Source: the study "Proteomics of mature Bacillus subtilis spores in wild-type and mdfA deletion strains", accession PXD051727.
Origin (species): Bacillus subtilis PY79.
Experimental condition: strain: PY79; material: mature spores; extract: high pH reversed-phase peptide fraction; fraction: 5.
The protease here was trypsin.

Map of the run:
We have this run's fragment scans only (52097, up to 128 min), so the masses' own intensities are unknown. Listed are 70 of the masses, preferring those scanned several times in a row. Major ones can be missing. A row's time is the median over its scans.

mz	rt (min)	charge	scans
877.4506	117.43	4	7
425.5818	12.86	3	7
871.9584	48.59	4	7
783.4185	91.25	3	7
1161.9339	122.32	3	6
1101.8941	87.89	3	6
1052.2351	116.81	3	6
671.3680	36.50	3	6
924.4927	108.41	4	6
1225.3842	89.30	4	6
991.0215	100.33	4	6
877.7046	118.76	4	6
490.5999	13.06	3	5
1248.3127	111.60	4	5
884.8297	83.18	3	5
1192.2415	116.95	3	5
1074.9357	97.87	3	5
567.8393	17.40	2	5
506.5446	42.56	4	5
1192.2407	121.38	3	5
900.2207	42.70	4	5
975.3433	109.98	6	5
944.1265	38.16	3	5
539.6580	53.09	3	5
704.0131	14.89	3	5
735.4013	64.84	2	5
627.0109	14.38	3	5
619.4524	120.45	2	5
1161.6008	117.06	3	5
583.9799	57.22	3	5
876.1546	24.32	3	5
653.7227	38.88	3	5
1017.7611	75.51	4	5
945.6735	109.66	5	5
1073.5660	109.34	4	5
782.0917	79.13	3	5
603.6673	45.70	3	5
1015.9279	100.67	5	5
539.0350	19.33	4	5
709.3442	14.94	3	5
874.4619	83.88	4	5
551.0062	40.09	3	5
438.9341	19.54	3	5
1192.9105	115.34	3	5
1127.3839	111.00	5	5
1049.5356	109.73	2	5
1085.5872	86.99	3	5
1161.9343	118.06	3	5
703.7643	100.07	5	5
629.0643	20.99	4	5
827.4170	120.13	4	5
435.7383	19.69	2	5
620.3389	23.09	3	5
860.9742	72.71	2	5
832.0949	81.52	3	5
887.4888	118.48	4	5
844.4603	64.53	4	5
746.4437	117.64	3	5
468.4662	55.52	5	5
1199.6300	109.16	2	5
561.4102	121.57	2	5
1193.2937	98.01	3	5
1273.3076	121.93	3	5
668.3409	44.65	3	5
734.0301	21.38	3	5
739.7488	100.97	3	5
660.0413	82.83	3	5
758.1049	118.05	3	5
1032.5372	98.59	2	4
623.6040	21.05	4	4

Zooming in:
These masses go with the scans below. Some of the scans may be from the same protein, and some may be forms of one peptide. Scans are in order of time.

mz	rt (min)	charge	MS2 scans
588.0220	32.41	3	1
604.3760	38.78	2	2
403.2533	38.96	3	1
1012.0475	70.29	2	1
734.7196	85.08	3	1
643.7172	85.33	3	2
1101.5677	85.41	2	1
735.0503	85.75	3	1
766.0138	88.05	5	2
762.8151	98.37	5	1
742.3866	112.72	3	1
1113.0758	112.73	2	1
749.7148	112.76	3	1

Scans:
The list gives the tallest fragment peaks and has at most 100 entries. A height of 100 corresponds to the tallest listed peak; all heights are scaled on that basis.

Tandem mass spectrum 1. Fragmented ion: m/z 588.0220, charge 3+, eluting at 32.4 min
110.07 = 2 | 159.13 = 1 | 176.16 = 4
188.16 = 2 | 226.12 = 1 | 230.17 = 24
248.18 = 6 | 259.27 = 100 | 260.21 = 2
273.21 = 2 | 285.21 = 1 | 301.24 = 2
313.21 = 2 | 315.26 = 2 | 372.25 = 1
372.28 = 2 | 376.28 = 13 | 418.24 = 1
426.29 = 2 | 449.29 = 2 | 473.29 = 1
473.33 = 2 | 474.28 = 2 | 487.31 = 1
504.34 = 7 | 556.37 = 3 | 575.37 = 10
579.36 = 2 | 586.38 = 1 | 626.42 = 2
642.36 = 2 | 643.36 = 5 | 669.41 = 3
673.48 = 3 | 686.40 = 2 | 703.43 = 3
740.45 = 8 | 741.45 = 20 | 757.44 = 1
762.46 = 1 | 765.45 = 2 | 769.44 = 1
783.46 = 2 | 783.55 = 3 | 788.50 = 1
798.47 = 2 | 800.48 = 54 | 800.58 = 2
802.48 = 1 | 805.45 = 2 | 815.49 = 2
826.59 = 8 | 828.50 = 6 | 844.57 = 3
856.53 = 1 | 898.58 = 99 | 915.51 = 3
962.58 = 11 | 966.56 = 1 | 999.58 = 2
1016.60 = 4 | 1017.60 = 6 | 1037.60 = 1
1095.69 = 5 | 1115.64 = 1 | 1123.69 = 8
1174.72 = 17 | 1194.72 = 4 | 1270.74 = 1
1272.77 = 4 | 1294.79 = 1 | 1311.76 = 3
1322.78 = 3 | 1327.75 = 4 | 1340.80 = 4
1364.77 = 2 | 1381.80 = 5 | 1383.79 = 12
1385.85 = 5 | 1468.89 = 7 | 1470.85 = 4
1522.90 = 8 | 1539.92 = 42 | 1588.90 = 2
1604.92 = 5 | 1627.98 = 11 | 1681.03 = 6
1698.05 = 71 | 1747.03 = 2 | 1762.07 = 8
Assignment: [+229.1629]-M[+15.9949]LK[+229.1629]DPQAQK[+229.1629]
Estimated confidence: 99%
Protein: Uncharacterized protein YjlC (yjlC, O34633)
Fragment ions: 230.17 is intact tag | 376.28 is y1 | 426.29 is b2-CH4SO | 487.31 is y2-NH3 | 504.34 is y2 | 575.37 is y3 | 686.40 is y4-NH3 | 703.43 is y4 | 783.46 is y5-NH3 | 783.55 is b3-CH4SO | 800.48 is y5 | 898.58 is b4-CH4SO | 915.51 is y6 | 962.58 is b4 | 1123.69 is b6-CH4SO | 1194.72 is b7-CH4SO | 1272.77 is y7 | 1322.78 is b8-CH4SO | 1385.85 is y8

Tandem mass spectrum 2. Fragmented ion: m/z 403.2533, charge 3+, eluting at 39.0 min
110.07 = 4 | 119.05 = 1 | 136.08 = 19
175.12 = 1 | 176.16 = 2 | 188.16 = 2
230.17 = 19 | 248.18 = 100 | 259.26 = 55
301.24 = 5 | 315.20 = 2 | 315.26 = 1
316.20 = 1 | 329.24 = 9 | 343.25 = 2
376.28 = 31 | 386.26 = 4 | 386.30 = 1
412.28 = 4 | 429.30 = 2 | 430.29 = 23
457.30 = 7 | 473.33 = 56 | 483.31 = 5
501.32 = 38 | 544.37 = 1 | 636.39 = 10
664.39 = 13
Assignment: [+229.1629]-VTAYAPK[+229.1629]
Estimated confidence: 99%
Protein: Uncharacterized protein YqeH (yqeH, P54453)
Fragment ions: 136.08 is immonium Y | 230.17 is intact tag | 301.24 is a1 | 329.24 is b1 | 376.28 is y1 | 412.28 is b2-H2O | 430.29 is b2 | 473.33 is y2 | 483.31 is b3-H2O | 501.32 is b3 | 544.37 is y3 | 636.39 is a4 | 664.39 is b4

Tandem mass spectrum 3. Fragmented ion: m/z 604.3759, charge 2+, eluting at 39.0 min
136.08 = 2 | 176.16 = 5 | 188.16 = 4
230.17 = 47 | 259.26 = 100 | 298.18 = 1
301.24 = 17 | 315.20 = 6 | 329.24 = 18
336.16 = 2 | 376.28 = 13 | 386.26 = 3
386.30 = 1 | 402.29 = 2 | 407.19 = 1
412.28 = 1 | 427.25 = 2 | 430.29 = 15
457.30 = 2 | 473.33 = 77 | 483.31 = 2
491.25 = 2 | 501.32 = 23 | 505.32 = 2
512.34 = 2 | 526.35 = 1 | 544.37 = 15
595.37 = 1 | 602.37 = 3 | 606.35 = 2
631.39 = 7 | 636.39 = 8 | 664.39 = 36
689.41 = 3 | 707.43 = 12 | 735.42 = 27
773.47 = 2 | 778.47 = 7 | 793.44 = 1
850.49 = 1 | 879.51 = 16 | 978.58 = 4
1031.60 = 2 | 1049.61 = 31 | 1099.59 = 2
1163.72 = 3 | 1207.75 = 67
Same neutral mass as scan 2, in a different charge state and at about the same time. The peaks in common include that scan's b1, b2, b3, b4, y1, y2 and y3.
Assignment: [+229.1629]-VTAYAPK[+229.1629]
Estimated confidence: 99%
Protein: Uncharacterized protein YqeH (yqeH, P54453)
Fragment ions: 136.08 is immonium Y | 230.17 is intact tag | 301.24 is a1 | 329.24 is b1 | 336.16 is internal TAY | 376.28 is y1 | 402.29 is a2 | 407.19 is internal TAYA | 412.28 is b2-H2O | 430.29 is b2 | 473.33 is y2 | 483.31 is b3-H2O | 501.32 is b3 | 526.35 is y3-H2O | 544.37 is y3 | 595.37 is p-H2O++ | 636.39 is a4 | 664.39 is b4 | 707.43 is y4 | 735.42 is b5 | 778.47 is y5 | 879.51 is y6 | 1207.75 is p

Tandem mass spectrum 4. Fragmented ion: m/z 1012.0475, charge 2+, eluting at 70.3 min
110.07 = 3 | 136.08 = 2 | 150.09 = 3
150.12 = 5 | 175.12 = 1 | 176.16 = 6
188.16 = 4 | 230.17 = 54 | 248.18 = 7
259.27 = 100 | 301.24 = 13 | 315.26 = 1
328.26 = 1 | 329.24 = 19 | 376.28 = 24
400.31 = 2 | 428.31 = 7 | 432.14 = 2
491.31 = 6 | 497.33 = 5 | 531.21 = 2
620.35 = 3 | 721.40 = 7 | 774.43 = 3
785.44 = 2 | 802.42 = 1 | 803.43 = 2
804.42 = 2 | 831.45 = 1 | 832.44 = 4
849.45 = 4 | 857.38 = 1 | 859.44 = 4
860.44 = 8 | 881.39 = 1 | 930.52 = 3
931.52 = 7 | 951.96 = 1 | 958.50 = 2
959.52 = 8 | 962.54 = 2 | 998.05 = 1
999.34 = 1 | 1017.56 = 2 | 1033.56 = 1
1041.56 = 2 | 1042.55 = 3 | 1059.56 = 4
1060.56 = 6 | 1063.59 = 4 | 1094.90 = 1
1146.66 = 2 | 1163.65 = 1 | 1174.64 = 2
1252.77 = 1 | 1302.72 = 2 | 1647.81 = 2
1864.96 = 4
Assignment: [+229.1629]-VVCIGCGVTIQTEDK[+229.1629]
Estimated confidence: 99%
Protein: Uncharacterized protein YqeH (yqeH, P54453)
Fragment ions: 230.17 is intact tag | 301.24 is a1 | 329.24 is b1 | 376.28 is y1 | 400.31 is a2 | 428.31 is b2 | 491.31 is y2 | 620.35 is y3 | 721.40 is y4 | 831.45 is y5-H2O | 849.45 is y5 | 962.54 is y6 | 1063.59 is y7 | 1302.72 is b11

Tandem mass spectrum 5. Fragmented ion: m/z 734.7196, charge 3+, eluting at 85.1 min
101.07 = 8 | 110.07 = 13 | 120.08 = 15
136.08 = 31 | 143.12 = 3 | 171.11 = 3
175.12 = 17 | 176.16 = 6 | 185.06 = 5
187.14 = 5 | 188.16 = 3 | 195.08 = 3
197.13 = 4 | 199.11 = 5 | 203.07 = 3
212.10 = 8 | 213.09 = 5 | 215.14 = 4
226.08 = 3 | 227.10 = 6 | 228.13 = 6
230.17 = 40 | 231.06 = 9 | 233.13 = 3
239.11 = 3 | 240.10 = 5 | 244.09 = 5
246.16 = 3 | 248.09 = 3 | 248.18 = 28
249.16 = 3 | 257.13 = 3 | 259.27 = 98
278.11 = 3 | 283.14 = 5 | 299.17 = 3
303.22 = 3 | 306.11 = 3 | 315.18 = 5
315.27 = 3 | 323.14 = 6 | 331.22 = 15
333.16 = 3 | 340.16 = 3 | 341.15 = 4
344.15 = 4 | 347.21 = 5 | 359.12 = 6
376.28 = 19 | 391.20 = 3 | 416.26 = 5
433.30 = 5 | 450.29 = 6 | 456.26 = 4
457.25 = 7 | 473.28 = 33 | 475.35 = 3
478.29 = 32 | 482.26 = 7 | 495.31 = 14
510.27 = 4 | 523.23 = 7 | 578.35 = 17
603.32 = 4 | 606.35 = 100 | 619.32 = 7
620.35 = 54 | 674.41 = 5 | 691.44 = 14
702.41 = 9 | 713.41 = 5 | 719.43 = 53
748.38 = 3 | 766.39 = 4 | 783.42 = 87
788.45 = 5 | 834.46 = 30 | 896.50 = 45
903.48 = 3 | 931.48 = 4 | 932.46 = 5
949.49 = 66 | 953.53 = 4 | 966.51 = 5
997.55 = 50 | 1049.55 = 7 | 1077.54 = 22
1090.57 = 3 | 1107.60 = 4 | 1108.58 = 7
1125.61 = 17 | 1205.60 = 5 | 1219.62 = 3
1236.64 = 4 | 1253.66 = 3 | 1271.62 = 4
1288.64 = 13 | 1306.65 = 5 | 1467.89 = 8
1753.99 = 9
Assignment: [+229.1629]-TFQLN[+0.9840]DQQTLYFGGLAR
Estimated confidence: 99%
Protein: Uncharacterized protein YqeH (yqeH, P54453)
Fragment ions: 101.07 is immonium Q | 120.08 is immonium F | 136.08 is immonium Y | 143.12 is internal GL-CO | 171.11 is internal GL | 175.12 is y1 | 187.14 is internal TL-CO | 197.13 is internal TL-H2O | 203.07 is internal N[+0.9840]D-CO | 215.14 is internal TL | 228.13 is internal GGL | 230.17 is intact tag | 231.06 is internal N[+0.9840]D | 244.09 is internal DQ | 246.16 is y2 | 257.13 is internal QQ | 299.17 is internal GGLA | 303.22 is a1 | 331.22 is b1 | 344.15 is internal LN[+0.9840]D | 359.12 is internal N[+0.9840]DQ | 416.26 is y4 | 450.29 is a2 | 456.26 is y5-NH3 | 473.28 is y5 | 478.29 is b2 | 578.35 is a3 | 603.32 is y6-NH3 | 606.35 is b3 | 620.35 is y6 | 691.44 is a4 | 702.41 is b4-NH3 | 719.43 is b4 | 766.39 is y7-NH3 | 783.42 is y7 | 834.46 is b5 | 896.50 is y8 | 931.48 is b6-H2O | 932.46 is b6-NH3 | 949.49 is b6 | 997.55 is y9 | 1049.55 is a7 | 1077.54 is b7 | 1107.60 is y10-H2O | 1108.58 is y10-NH3 | 1125.61 is y10 | 1205.60 is b8 | 1236.64 is y11-NH3 | 1253.66 is y11 | 1288.64 is b9-H2O | 1306.65 is b9

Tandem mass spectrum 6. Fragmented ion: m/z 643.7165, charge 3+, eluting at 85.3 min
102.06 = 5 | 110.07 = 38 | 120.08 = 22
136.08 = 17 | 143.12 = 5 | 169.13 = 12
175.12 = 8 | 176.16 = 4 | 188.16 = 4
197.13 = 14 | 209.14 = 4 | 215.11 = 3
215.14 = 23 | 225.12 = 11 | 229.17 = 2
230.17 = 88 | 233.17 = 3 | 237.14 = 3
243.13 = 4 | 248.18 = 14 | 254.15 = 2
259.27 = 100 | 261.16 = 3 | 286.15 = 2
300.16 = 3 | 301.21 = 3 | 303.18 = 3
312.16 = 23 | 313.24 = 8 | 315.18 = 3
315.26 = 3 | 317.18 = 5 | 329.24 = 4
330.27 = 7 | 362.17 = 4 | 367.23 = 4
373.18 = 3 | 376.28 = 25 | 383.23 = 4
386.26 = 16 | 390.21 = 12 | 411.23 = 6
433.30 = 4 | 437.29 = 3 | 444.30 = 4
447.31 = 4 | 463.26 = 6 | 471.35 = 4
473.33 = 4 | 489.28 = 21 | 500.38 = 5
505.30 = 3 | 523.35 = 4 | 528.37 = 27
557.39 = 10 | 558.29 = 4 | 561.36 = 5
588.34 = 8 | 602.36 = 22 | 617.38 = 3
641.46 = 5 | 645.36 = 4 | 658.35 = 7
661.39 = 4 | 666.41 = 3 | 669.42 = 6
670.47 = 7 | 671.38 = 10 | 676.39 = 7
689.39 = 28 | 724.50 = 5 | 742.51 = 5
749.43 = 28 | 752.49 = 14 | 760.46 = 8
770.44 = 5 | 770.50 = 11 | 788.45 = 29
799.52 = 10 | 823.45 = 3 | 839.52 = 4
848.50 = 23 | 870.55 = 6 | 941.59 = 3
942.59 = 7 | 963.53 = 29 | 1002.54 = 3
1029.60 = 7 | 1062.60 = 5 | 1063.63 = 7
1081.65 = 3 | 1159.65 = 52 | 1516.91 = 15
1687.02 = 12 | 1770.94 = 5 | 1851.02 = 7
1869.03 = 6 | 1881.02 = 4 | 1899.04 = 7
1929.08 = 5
Assignment: ELGLK[+229.1629]PVDVFLVSAGR
Estimated confidence: 99%
Protein: Uncharacterized protein YqeH (yqeH, P54453)
Fragment ions: 102.06 is a1 | 120.08 is immonium F | 175.12 is y1 | 215.11 is y2-NH3 | 215.14 is a2 | 225.12 is b2-H2O | 230.17 is intact tag | 243.13 is b2 | 286.15 is y3-NH3 | 300.16 is b3 | 303.18 is y3 | 312.16 is internal PVD | 362.17 is internal DVF | 373.18 is y4-NH3 | 390.21 is y4 | 411.23 is internal PVDV | 489.28 is y5 | 528.37 is internal GLK[+229.1629] | 558.29 is internal PVDVF | 602.36 is y6 | 641.46 is internal LGLK[+229.1629] | 669.42 is internal K[+229.1629]PVD | 671.38 is internal PVDVFL | 742.51 is a5 | 749.43 is y7 | 752.49 is b5-H2O | 770.50 is b5 | 848.50 is y8 | 963.53 is y9 | 1062.60 is y10 | 1063.63 is b8-H2O | 1081.65 is b8 | 1159.65 is y11 | 1516.91 is y12 | 1687.02 is y14

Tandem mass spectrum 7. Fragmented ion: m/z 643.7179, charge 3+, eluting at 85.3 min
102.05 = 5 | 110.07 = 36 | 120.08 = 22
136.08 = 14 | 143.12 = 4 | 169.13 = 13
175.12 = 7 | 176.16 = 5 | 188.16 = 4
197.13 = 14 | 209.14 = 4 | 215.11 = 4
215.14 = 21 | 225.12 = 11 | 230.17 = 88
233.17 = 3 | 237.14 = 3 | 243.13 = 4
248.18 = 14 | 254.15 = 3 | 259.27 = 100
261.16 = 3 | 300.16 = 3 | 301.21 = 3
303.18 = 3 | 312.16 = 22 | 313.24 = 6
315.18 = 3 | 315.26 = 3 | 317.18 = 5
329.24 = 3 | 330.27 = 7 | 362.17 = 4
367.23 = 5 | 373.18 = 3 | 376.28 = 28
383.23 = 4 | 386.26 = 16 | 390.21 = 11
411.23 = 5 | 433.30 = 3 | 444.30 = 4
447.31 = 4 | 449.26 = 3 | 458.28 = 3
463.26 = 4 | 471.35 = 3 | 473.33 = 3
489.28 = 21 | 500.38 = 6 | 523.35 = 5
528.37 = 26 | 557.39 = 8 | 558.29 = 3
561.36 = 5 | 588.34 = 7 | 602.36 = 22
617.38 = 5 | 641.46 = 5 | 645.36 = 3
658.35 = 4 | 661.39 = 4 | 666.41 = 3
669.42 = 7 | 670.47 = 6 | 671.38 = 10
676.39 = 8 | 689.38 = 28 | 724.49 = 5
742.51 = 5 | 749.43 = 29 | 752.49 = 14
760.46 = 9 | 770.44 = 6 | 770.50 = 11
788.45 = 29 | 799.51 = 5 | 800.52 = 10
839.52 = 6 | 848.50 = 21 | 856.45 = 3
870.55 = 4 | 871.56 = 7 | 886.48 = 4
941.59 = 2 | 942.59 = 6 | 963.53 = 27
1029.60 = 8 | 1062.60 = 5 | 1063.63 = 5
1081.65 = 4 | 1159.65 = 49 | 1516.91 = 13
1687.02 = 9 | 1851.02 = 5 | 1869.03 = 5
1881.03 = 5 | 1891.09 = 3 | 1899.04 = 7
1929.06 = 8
Same precursor as scan 6 and at about the same time. Recurring here: scan 6's y6, y7, y8, y9, y10, y11, y12 and y14.
Assignment: ELGLK[+229.1629]PVDVFLVSAGR
Estimated confidence: 99%
Protein: Uncharacterized protein YqeH (yqeH, P54453)
Fragment ions: 102.05 is a1 | 120.08 is immonium F | 175.12 is y1 | 215.11 is y2-NH3 | 215.14 is a2 | 225.12 is b2-H2O | 230.17 is intact tag | 243.13 is b2 | 300.16 is b3 | 303.18 is y3 | 312.16 is internal PVD | 362.17 is internal DVF | 373.18 is y4-NH3 | 390.21 is y4 | 411.23 is internal PVDV | 489.28 is y5 | 528.37 is internal GLK[+229.1629] | 558.29 is internal PVDVF | 602.36 is y6 | 641.46 is internal LGLK[+229.1629] | 669.42 is internal K[+229.1629]PVD | 671.38 is internal PVDVFL | 742.51 is a5 | 749.43 is y7 | 752.49 is b5-H2O | 770.50 is b5 | 848.50 is y8 | 963.53 is y9 | 1062.60 is y10 | 1063.63 is b8-H2O | 1081.65 is b8 | 1159.65 is y11 | 1516.91 is y12 | 1687.02 is y14

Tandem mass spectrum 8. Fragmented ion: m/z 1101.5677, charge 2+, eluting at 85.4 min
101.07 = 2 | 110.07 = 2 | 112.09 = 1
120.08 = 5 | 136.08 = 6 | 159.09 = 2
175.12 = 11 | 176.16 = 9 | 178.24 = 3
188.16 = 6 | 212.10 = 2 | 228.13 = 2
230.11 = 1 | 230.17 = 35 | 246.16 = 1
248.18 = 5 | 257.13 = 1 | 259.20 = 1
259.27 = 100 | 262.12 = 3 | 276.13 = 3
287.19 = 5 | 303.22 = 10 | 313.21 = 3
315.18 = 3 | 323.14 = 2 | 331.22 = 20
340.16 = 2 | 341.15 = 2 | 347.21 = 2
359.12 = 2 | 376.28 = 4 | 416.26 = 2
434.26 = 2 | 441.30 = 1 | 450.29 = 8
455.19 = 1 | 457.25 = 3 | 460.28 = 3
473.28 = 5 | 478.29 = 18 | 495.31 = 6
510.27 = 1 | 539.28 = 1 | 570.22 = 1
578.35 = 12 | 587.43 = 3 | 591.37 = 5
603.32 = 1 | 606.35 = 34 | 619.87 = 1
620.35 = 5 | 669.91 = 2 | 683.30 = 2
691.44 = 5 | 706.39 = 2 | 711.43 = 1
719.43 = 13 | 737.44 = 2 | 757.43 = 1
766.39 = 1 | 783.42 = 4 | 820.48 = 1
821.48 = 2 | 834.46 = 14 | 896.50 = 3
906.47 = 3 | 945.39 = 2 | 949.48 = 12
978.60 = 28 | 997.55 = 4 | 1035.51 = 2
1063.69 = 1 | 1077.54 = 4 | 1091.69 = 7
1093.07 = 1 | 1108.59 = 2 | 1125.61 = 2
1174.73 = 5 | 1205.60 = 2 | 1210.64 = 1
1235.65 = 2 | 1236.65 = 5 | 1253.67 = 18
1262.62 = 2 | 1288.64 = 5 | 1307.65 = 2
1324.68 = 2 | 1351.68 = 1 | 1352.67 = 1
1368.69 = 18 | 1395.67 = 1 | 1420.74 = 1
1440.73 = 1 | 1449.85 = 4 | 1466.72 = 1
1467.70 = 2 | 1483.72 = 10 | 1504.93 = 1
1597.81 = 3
The same neutral mass as scan 5, at another charge and at about the same time. The peaks in common include scan 5's y4, y5, y6, y7, y8, y9, y10 and y11.
Assignment: [+229.1629]-TFQLN[+0.9840]DQQTLYFGGLAR
Estimated confidence: 99%
Protein: Uncharacterized protein YqeH (yqeH, P54453)
Fragment ions: 101.07 is immonium Q | 112.09 is immonium R-NH3 | 120.08 is immonium F | 136.08 is immonium Y | 175.12 is y1 | 212.10 is internal QT-H2O | 228.13 is internal GGL | 230.11 is internal QT | 230.17 is intact tag | 246.16 is y2 | 257.13 is internal QQ | 262.12 is internal FGG | 276.13 is internal FQ | 303.22 is a1 | 331.22 is b1 | 359.12 is internal N[+0.9840]DQ | 416.26 is y4 | 450.29 is a2 | 460.28 is b2-H2O | 473.28 is y5 | 478.29 is b2 | 578.35 is a3 | 603.32 is y6-NH3 | 606.35 is b3 | 620.35 is y6 | 691.44 is a4 | 719.43 is b4 | 766.39 is y7-NH3 | 783.42 is y7 | 834.46 is b5 | 896.50 is y8 | 949.48 is b6 | 997.55 is y9 | 1077.54 is b7 | 1108.59 is y10-NH3 | 1125.61 is y10 | 1205.60 is b8 | 1235.65 is y11-H2O | 1236.65 is y11-NH3 | 1253.67 is y11 | 1288.64 is b9-H2O | 1368.69 is y12 | 1483.72 is y13

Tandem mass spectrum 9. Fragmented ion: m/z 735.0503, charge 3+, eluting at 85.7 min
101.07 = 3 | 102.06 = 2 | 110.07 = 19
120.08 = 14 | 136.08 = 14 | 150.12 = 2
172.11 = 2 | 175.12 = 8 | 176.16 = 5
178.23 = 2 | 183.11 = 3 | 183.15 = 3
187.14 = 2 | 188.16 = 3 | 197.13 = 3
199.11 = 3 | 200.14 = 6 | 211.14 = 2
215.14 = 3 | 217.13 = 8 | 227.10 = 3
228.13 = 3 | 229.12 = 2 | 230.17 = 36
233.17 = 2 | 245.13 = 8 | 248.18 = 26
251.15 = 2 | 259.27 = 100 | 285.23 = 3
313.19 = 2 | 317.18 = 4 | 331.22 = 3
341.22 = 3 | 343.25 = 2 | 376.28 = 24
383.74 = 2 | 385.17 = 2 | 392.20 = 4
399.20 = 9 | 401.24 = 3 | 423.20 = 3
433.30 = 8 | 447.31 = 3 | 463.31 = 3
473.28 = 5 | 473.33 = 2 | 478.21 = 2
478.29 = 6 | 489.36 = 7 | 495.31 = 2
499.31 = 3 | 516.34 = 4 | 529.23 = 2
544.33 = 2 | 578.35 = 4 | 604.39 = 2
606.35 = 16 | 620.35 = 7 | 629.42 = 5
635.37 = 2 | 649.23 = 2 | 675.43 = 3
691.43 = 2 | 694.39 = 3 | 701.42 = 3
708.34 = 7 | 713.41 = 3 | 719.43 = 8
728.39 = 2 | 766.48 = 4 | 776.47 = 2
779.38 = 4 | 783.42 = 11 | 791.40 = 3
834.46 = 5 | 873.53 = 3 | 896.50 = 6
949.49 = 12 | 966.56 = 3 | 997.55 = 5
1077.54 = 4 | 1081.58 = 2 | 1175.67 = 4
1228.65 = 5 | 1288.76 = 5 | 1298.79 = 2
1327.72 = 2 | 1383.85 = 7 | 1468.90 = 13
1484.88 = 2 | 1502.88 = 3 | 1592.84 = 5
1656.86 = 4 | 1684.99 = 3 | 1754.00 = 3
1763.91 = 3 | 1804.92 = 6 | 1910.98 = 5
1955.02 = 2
Assignment: [+229.1629]-TFQLN[+0.9840]DQQTLYFGGLAR via the M+1 peak
Estimated confidence: 85%
Protein: Uncharacterized protein YqeH (yqeH, P54453)
Fragment ions: 101.07 is immonium Q | 120.08 is immonium F | 136.08 is immonium Y | 175.12 is y1 | 228.13 is internal GGL | 230.17 is intact tag | 331.22 is b1 | 473.28 is y5 | 478.29 is b2 | 578.35 is a3 | 606.35 is b3 | 620.35 is y6 | 691.43 is a4 | 701.42 is b4-H2O | 719.43 is b4 | 783.42 is y7 | 834.46 is b5 | 896.50 is y8 | 949.49 is b6 | 997.55 is y9 | 1077.54 is b7

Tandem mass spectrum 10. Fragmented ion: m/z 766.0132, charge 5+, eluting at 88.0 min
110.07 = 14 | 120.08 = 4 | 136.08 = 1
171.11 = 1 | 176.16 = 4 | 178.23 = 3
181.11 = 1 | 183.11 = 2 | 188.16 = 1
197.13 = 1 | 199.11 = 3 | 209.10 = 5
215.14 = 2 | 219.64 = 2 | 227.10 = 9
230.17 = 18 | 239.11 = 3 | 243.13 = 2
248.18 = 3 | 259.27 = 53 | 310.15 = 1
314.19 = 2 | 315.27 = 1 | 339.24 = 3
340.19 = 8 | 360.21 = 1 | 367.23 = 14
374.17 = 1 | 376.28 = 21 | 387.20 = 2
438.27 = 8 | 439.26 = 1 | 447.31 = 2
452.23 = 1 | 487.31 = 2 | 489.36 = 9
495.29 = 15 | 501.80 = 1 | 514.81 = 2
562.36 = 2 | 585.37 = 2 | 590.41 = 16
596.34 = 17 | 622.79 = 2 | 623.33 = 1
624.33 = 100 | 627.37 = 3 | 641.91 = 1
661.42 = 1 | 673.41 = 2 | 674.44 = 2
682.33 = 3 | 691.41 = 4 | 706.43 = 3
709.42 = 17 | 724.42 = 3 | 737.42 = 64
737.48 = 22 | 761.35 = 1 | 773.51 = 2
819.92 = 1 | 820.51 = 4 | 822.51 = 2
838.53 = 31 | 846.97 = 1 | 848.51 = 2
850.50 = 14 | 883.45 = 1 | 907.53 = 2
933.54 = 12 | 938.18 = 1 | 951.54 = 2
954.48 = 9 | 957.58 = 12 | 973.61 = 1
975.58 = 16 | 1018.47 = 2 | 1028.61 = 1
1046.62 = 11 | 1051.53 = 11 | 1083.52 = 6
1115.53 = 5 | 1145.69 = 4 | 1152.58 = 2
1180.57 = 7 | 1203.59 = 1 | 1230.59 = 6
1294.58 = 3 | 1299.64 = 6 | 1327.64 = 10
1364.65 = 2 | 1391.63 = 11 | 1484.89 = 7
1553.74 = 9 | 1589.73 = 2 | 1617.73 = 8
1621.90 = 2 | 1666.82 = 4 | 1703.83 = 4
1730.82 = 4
Assignment: [+229.1629]-HAGELLTPPGK[+229.1629]DEM[+15.9949]DEFPELVAHTFTIK[+229.1629]
Estimated confidence: 98%
Protein: Uncharacterized protein YqeH (yqeH, P54453)
Fragment ions: 110.07 is immonium H | 120.08 is immonium F | 171.11 is internal VA | 181.11 is internal AH-CO | 197.13 is internal LT-H2O | 199.11 is internal TP | 209.10 is internal AH | 215.14 is internal LT | 219.64 is b2++ | 227.10 is internal PE | 230.17 is intact tag | 239.11 is internal HT | 243.13 is internal EL | 310.15 is internal AHT | 339.24 is a1 | 340.19 is internal PEL | 360.21 is b5-H2O++ | 367.23 is b1 | 374.17 is internal EFP | 376.28 is y1 | 438.27 is b2 | 439.26 is internal PELV | 489.36 is y2 | 495.29 is b3 | 514.81 is y7-H2O++ | 590.41 is y3 | 596.34 is a4 | 624.33 is b4 | 627.37 is internal PGK[+229.1629]D | 709.42 is a5 | 724.42 is internal PPGK[+229.1629]D | 737.42 is b5 | 737.48 is y4 | 820.51 is y5-H2O | 822.51 is a6 | 838.53 is y5 | 850.50 is b6 | 933.54 is b7-H2O | 951.54 is b7 | 957.58 is y6-H2O | 975.58 is y6 | 1028.61 is y7-H2O | 1046.62 is y7 | 1145.69 is y8

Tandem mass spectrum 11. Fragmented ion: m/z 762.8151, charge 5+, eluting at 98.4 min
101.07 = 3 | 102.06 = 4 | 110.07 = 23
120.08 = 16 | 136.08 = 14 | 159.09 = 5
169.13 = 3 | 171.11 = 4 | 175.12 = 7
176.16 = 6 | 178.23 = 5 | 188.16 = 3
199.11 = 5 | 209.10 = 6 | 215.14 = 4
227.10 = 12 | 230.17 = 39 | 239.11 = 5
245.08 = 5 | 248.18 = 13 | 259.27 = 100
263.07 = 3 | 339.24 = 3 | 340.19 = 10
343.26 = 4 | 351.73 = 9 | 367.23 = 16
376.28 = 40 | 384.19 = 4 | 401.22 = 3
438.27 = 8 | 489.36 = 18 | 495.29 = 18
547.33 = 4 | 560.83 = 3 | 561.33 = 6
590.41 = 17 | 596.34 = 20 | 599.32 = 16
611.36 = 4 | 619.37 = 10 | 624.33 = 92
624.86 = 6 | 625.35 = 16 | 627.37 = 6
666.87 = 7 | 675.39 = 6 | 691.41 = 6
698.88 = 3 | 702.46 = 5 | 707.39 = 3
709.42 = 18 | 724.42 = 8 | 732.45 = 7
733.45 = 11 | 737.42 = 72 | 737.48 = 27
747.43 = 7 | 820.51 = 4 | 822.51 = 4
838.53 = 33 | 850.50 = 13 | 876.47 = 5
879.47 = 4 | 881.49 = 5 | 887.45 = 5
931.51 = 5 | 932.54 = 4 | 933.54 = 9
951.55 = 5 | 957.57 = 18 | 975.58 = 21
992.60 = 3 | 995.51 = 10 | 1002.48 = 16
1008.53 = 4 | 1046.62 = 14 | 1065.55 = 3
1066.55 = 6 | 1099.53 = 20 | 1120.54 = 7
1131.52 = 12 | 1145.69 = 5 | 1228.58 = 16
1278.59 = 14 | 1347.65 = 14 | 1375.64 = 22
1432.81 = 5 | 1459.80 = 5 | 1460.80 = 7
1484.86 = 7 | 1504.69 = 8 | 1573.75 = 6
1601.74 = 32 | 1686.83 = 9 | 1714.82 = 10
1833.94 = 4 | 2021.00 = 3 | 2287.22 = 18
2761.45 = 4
Relative to scan 10, the neutral mass is about 15.99 Da lighter. Recurring here: that scan's y1, y2, y3, y4, y5, y6, y7 and y8.
Assignment: [+229.1629]-HAGELLTPPGK[+229.1629]DEMDEFPELVAHTFTIK[+229.1629]
Estimated confidence: 98%
Protein: Uncharacterized protein YqeH (yqeH, P54453)
Fragment ions: 102.06 is immonium E | 110.07 is immonium H | 120.08 is immonium F | 171.11 is internal VA | 199.11 is internal TP | 209.10 is internal AH | 215.14 is internal LT | 227.10 is internal PE | 230.17 is intact tag | 239.11 is internal HT | 245.08 is internal DE | 339.24 is a1 | 340.19 is internal PEL | 367.23 is b1 | 376.28 is y1 | 438.27 is b2 | 489.36 is y2 | 495.29 is b3 | 590.41 is y3 | 596.34 is a4 | 624.33 is b4 | 627.37 is internal PGK[+229.1629]D | 709.42 is a5 | 724.42 is internal PPGK[+229.1629]D | 737.42 is b5 | 737.48 is y4 | 820.51 is y5-H2O | 822.51 is a6 | 838.53 is y5 | 850.50 is b6 | 887.45 is internal PGK[+229.1629]DEM | 933.54 is b7-H2O | 951.55 is b7 | 957.57 is y6-H2O | 975.58 is y6 | 995.51 is y15-NH3++ | 1046.62 is y7 | 1145.69 is y8 | 1484.86 is y11

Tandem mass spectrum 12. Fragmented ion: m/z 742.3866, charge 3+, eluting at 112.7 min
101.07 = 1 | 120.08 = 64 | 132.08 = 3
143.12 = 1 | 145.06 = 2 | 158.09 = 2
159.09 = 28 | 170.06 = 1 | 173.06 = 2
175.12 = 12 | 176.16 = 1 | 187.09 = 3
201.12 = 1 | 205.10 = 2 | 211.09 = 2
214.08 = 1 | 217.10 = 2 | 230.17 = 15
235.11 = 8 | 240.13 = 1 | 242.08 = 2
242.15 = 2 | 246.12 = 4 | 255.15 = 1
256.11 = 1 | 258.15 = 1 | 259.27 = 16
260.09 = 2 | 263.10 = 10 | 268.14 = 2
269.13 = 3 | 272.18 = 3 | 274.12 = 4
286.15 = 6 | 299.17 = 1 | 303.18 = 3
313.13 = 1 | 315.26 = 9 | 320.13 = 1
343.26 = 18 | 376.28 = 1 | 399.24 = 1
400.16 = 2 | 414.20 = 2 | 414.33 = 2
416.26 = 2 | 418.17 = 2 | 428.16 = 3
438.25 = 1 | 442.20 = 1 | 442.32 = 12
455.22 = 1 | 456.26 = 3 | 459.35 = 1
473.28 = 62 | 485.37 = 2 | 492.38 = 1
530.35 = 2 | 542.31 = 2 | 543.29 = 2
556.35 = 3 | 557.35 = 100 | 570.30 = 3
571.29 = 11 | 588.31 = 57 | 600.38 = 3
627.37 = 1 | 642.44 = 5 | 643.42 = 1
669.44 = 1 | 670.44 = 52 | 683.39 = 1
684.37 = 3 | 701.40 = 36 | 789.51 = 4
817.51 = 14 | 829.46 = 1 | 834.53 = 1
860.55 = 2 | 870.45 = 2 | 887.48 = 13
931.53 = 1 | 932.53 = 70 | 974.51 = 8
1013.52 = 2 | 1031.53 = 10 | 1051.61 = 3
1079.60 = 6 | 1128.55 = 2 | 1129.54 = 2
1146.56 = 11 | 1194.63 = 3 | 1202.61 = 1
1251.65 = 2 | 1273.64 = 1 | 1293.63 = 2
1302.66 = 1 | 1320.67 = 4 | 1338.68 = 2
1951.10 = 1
Assignment: [+229.1629]-IVDIFDFN[+0.9840]GSWIN[+0.9840]GLQR
Estimated confidence: 99%
Protein: Uncharacterized protein YqeH (yqeH, P54453)
Fragment ions: 101.07 is immonium Q | 120.08 is immonium F | 145.06 is internal GS | 158.09 is y1-NH3 | 159.09 is immonium W | 173.06 is internal N[+0.9840]G | 175.12 is y1 | 230.17 is intact tag | 235.11 is internal FD-CO | 242.08 is internal N[+0.9840]GS-H2O | 242.15 is internal LQ | 246.12 is internal SW-CO | 256.11 is internal SW-H2O | 260.09 is internal N[+0.9840]GS | 263.10 is internal FD | 274.12 is internal SW | 286.15 is y2-NH3 | 299.17 is internal GLQ | 303.18 is y2 | 315.26 is a1 | 320.13 is internal FN[+0.9840]G | 343.26 is b1 | 399.24 is y3-NH3 | 414.20 is internal N[+0.9840]GLQ | 414.33 is a2 | 416.26 is y3 | 442.32 is b2 | 456.26 is y4-NH3 | 473.28 is y4 | 557.35 is b3 | 571.29 is y5-NH3 | 588.31 is y5 | 642.44 is a4 | 670.44 is b4 | 684.37 is y6-NH3 | 701.40 is y6 | 789.51 is a5 | 817.51 is b5 | 870.45 is y7-NH3 | 887.48 is y7 | 932.53 is b6 | 974.51 is y8 | 1013.52 is y9-H2O | 1031.53 is y9 | 1051.61 is a7 | 1079.60 is b7 | 1128.55 is y10-H2O | 1129.54 is y10-NH3 | 1146.56 is y10 | 1194.63 is b8 | 1251.65 is b9 | 1293.63 is y11 | 1320.67 is b10-H2O | 1338.68 is b10

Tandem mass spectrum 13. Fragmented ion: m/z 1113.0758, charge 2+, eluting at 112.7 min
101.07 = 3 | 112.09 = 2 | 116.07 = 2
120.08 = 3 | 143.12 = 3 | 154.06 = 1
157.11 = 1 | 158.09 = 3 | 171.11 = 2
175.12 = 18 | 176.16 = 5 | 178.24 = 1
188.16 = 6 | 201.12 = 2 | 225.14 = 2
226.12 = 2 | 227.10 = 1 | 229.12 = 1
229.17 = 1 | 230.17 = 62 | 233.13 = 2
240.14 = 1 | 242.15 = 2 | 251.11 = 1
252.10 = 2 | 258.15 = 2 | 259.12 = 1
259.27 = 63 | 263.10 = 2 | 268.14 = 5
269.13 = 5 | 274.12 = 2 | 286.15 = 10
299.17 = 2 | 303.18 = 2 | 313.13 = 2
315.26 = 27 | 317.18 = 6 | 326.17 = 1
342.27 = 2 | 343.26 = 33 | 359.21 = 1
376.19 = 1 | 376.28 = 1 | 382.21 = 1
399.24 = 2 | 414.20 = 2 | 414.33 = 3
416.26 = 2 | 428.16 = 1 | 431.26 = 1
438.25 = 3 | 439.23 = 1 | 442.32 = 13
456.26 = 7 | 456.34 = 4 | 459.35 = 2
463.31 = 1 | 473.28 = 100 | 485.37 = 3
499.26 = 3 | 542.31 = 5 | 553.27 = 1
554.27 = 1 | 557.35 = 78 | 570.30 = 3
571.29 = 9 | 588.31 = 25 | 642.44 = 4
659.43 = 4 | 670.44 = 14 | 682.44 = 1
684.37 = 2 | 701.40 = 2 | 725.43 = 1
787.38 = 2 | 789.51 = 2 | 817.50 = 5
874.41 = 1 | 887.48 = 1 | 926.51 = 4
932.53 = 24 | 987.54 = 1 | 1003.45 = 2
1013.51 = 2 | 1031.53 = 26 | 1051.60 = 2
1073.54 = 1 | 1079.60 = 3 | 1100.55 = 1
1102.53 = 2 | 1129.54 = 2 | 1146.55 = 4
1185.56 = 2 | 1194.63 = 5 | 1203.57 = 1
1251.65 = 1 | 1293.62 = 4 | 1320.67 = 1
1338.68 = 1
Same neutral mass as scan 12, in a different charge state and at about the same time. Shared peaks include that scan's y3, y4, y5, y6, y7, y9, y10 and y11.
Assignment: [+229.1629]-IVDIFDFN[+0.9840]GSWIN[+0.9840]GLQR
Estimated confidence: 99%
Protein: Uncharacterized protein YqeH (yqeH, P54453)
Fragment ions: 101.07 is immonium Q | 112.09 is immonium R-NH3 | 120.08 is immonium F | 143.12 is internal GL-CO | 157.11 is y1-H2O | 158.09 is y1-NH3 | 171.11 is internal GL | 175.12 is y1 | 201.12 is internal DI-CO | 229.12 is internal DI | 230.17 is intact tag | 242.15 is internal LQ | 263.10 is internal FD | 274.12 is internal SW | 286.15 is y2-NH3 | 299.17 is internal GLQ | 303.18 is y2 | 315.26 is a1 | 343.26 is b1 | 376.19 is internal DIF | 399.24 is y3-NH3 | 414.20 is internal N[+0.9840]GLQ | 414.33 is a2 | 416.26 is y3 | 442.32 is b2 | 456.26 is y4-NH3 | 473.28 is y4 | 557.35 is b3 | 571.29 is y5-NH3 | 588.31 is y5 | 642.44 is a4 | 670.44 is b4 | 684.37 is y6-NH3 | 701.40 is y6 | 789.51 is a5 | 817.50 is b5 | 887.48 is y7 | 932.53 is b6 | 1013.51 is y9-H2O | 1031.53 is y9 | 1051.60 is a7 | 1079.60 is b7 | 1146.55 is y10 | 1194.63 is b8 | 1251.65 is b9 | 1293.62 is y11 | 1320.67 is b10-H2O | 1338.68 is b10

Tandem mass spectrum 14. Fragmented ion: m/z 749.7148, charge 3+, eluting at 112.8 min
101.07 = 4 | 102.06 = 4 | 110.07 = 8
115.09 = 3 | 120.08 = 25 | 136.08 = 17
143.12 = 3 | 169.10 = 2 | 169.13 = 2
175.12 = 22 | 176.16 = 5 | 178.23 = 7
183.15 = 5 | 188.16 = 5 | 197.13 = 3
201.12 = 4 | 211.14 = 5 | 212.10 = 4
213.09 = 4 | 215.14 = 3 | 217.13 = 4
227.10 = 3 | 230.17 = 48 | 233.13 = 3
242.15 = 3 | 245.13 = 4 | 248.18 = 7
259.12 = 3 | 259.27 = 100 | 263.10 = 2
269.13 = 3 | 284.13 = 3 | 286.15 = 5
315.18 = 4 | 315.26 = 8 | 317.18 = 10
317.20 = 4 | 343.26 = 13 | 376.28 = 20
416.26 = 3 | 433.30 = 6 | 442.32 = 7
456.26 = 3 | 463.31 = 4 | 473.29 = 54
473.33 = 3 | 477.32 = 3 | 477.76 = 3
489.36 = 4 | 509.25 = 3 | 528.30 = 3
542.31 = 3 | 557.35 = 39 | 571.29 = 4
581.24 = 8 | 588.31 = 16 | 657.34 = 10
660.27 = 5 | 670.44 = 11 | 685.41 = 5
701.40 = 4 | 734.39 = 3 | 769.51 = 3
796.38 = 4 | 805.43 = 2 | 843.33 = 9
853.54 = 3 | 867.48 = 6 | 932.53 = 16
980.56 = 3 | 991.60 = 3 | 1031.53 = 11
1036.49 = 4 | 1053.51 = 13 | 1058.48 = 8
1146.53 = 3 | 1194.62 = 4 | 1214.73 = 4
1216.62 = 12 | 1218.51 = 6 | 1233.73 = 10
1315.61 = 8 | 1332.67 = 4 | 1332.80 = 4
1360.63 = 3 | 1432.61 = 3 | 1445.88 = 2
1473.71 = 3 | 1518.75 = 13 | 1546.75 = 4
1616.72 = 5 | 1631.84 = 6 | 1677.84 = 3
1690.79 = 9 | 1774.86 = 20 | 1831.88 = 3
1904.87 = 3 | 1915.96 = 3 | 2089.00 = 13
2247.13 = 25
Assignment: no confident match

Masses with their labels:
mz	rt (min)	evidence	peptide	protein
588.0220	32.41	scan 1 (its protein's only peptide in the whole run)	[+229.1629]-M[+15.9949]LK[+229.1629]DPQAQK[+229.1629]	yjlC (rests on one peptide)
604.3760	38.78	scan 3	[+229.1629]-VTAYAPK[+229.1629]	yqeH
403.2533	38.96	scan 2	[+229.1629]-VTAYAPK[+229.1629]	yqeH
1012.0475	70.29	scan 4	[+229.1629]-VVCIGCGVTIQTEDK[+229.1629]	yqeH
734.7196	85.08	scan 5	[+229.1629]-TFQLN[+0.9840]DQQTLYFGGLAR	yqeH
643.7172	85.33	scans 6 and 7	ELGLK[+229.1629]PVDVFLVSAGR	yqeH
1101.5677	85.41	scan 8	[+229.1629]-TFQLN[+0.9840]DQQTLYFGGLAR	yqeH
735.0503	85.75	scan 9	[+229.1629]-TFQLN[+0.9840]DQQTLYFGGLAR via the M+1 peak	yqeH
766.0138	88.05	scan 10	[+229.1629]-HAGELLTPPGK[+229.1629]DEM[+15.9949]DEFPELVAHTFTIK[+229.1629]	yqeH
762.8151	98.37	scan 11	[+229.1629]-HAGELLTPPGK[+229.1629]DEMDEFPELVAHTFTIK[+229.1629]	yqeH
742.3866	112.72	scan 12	[+229.1629]-IVDIFDFN[+0.9840]GSWIN[+0.9840]GLQR	yqeH
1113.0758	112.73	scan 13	[+229.1629]-IVDIFDFN[+0.9840]GSWIN[+0.9840]GLQR	yqeH
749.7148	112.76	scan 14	unknown	-

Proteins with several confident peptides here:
- Scans 2, 3, 4, 5, 6, 7, 8, 9, 10, 11, 12 and 13: 6 peptides of Uncharacterized protein YqeH (yqeH, P54453). These scans cover residues 4-18, 75-91, 127-142, 247-263, 299-326 and 349-355 of its 366 residues.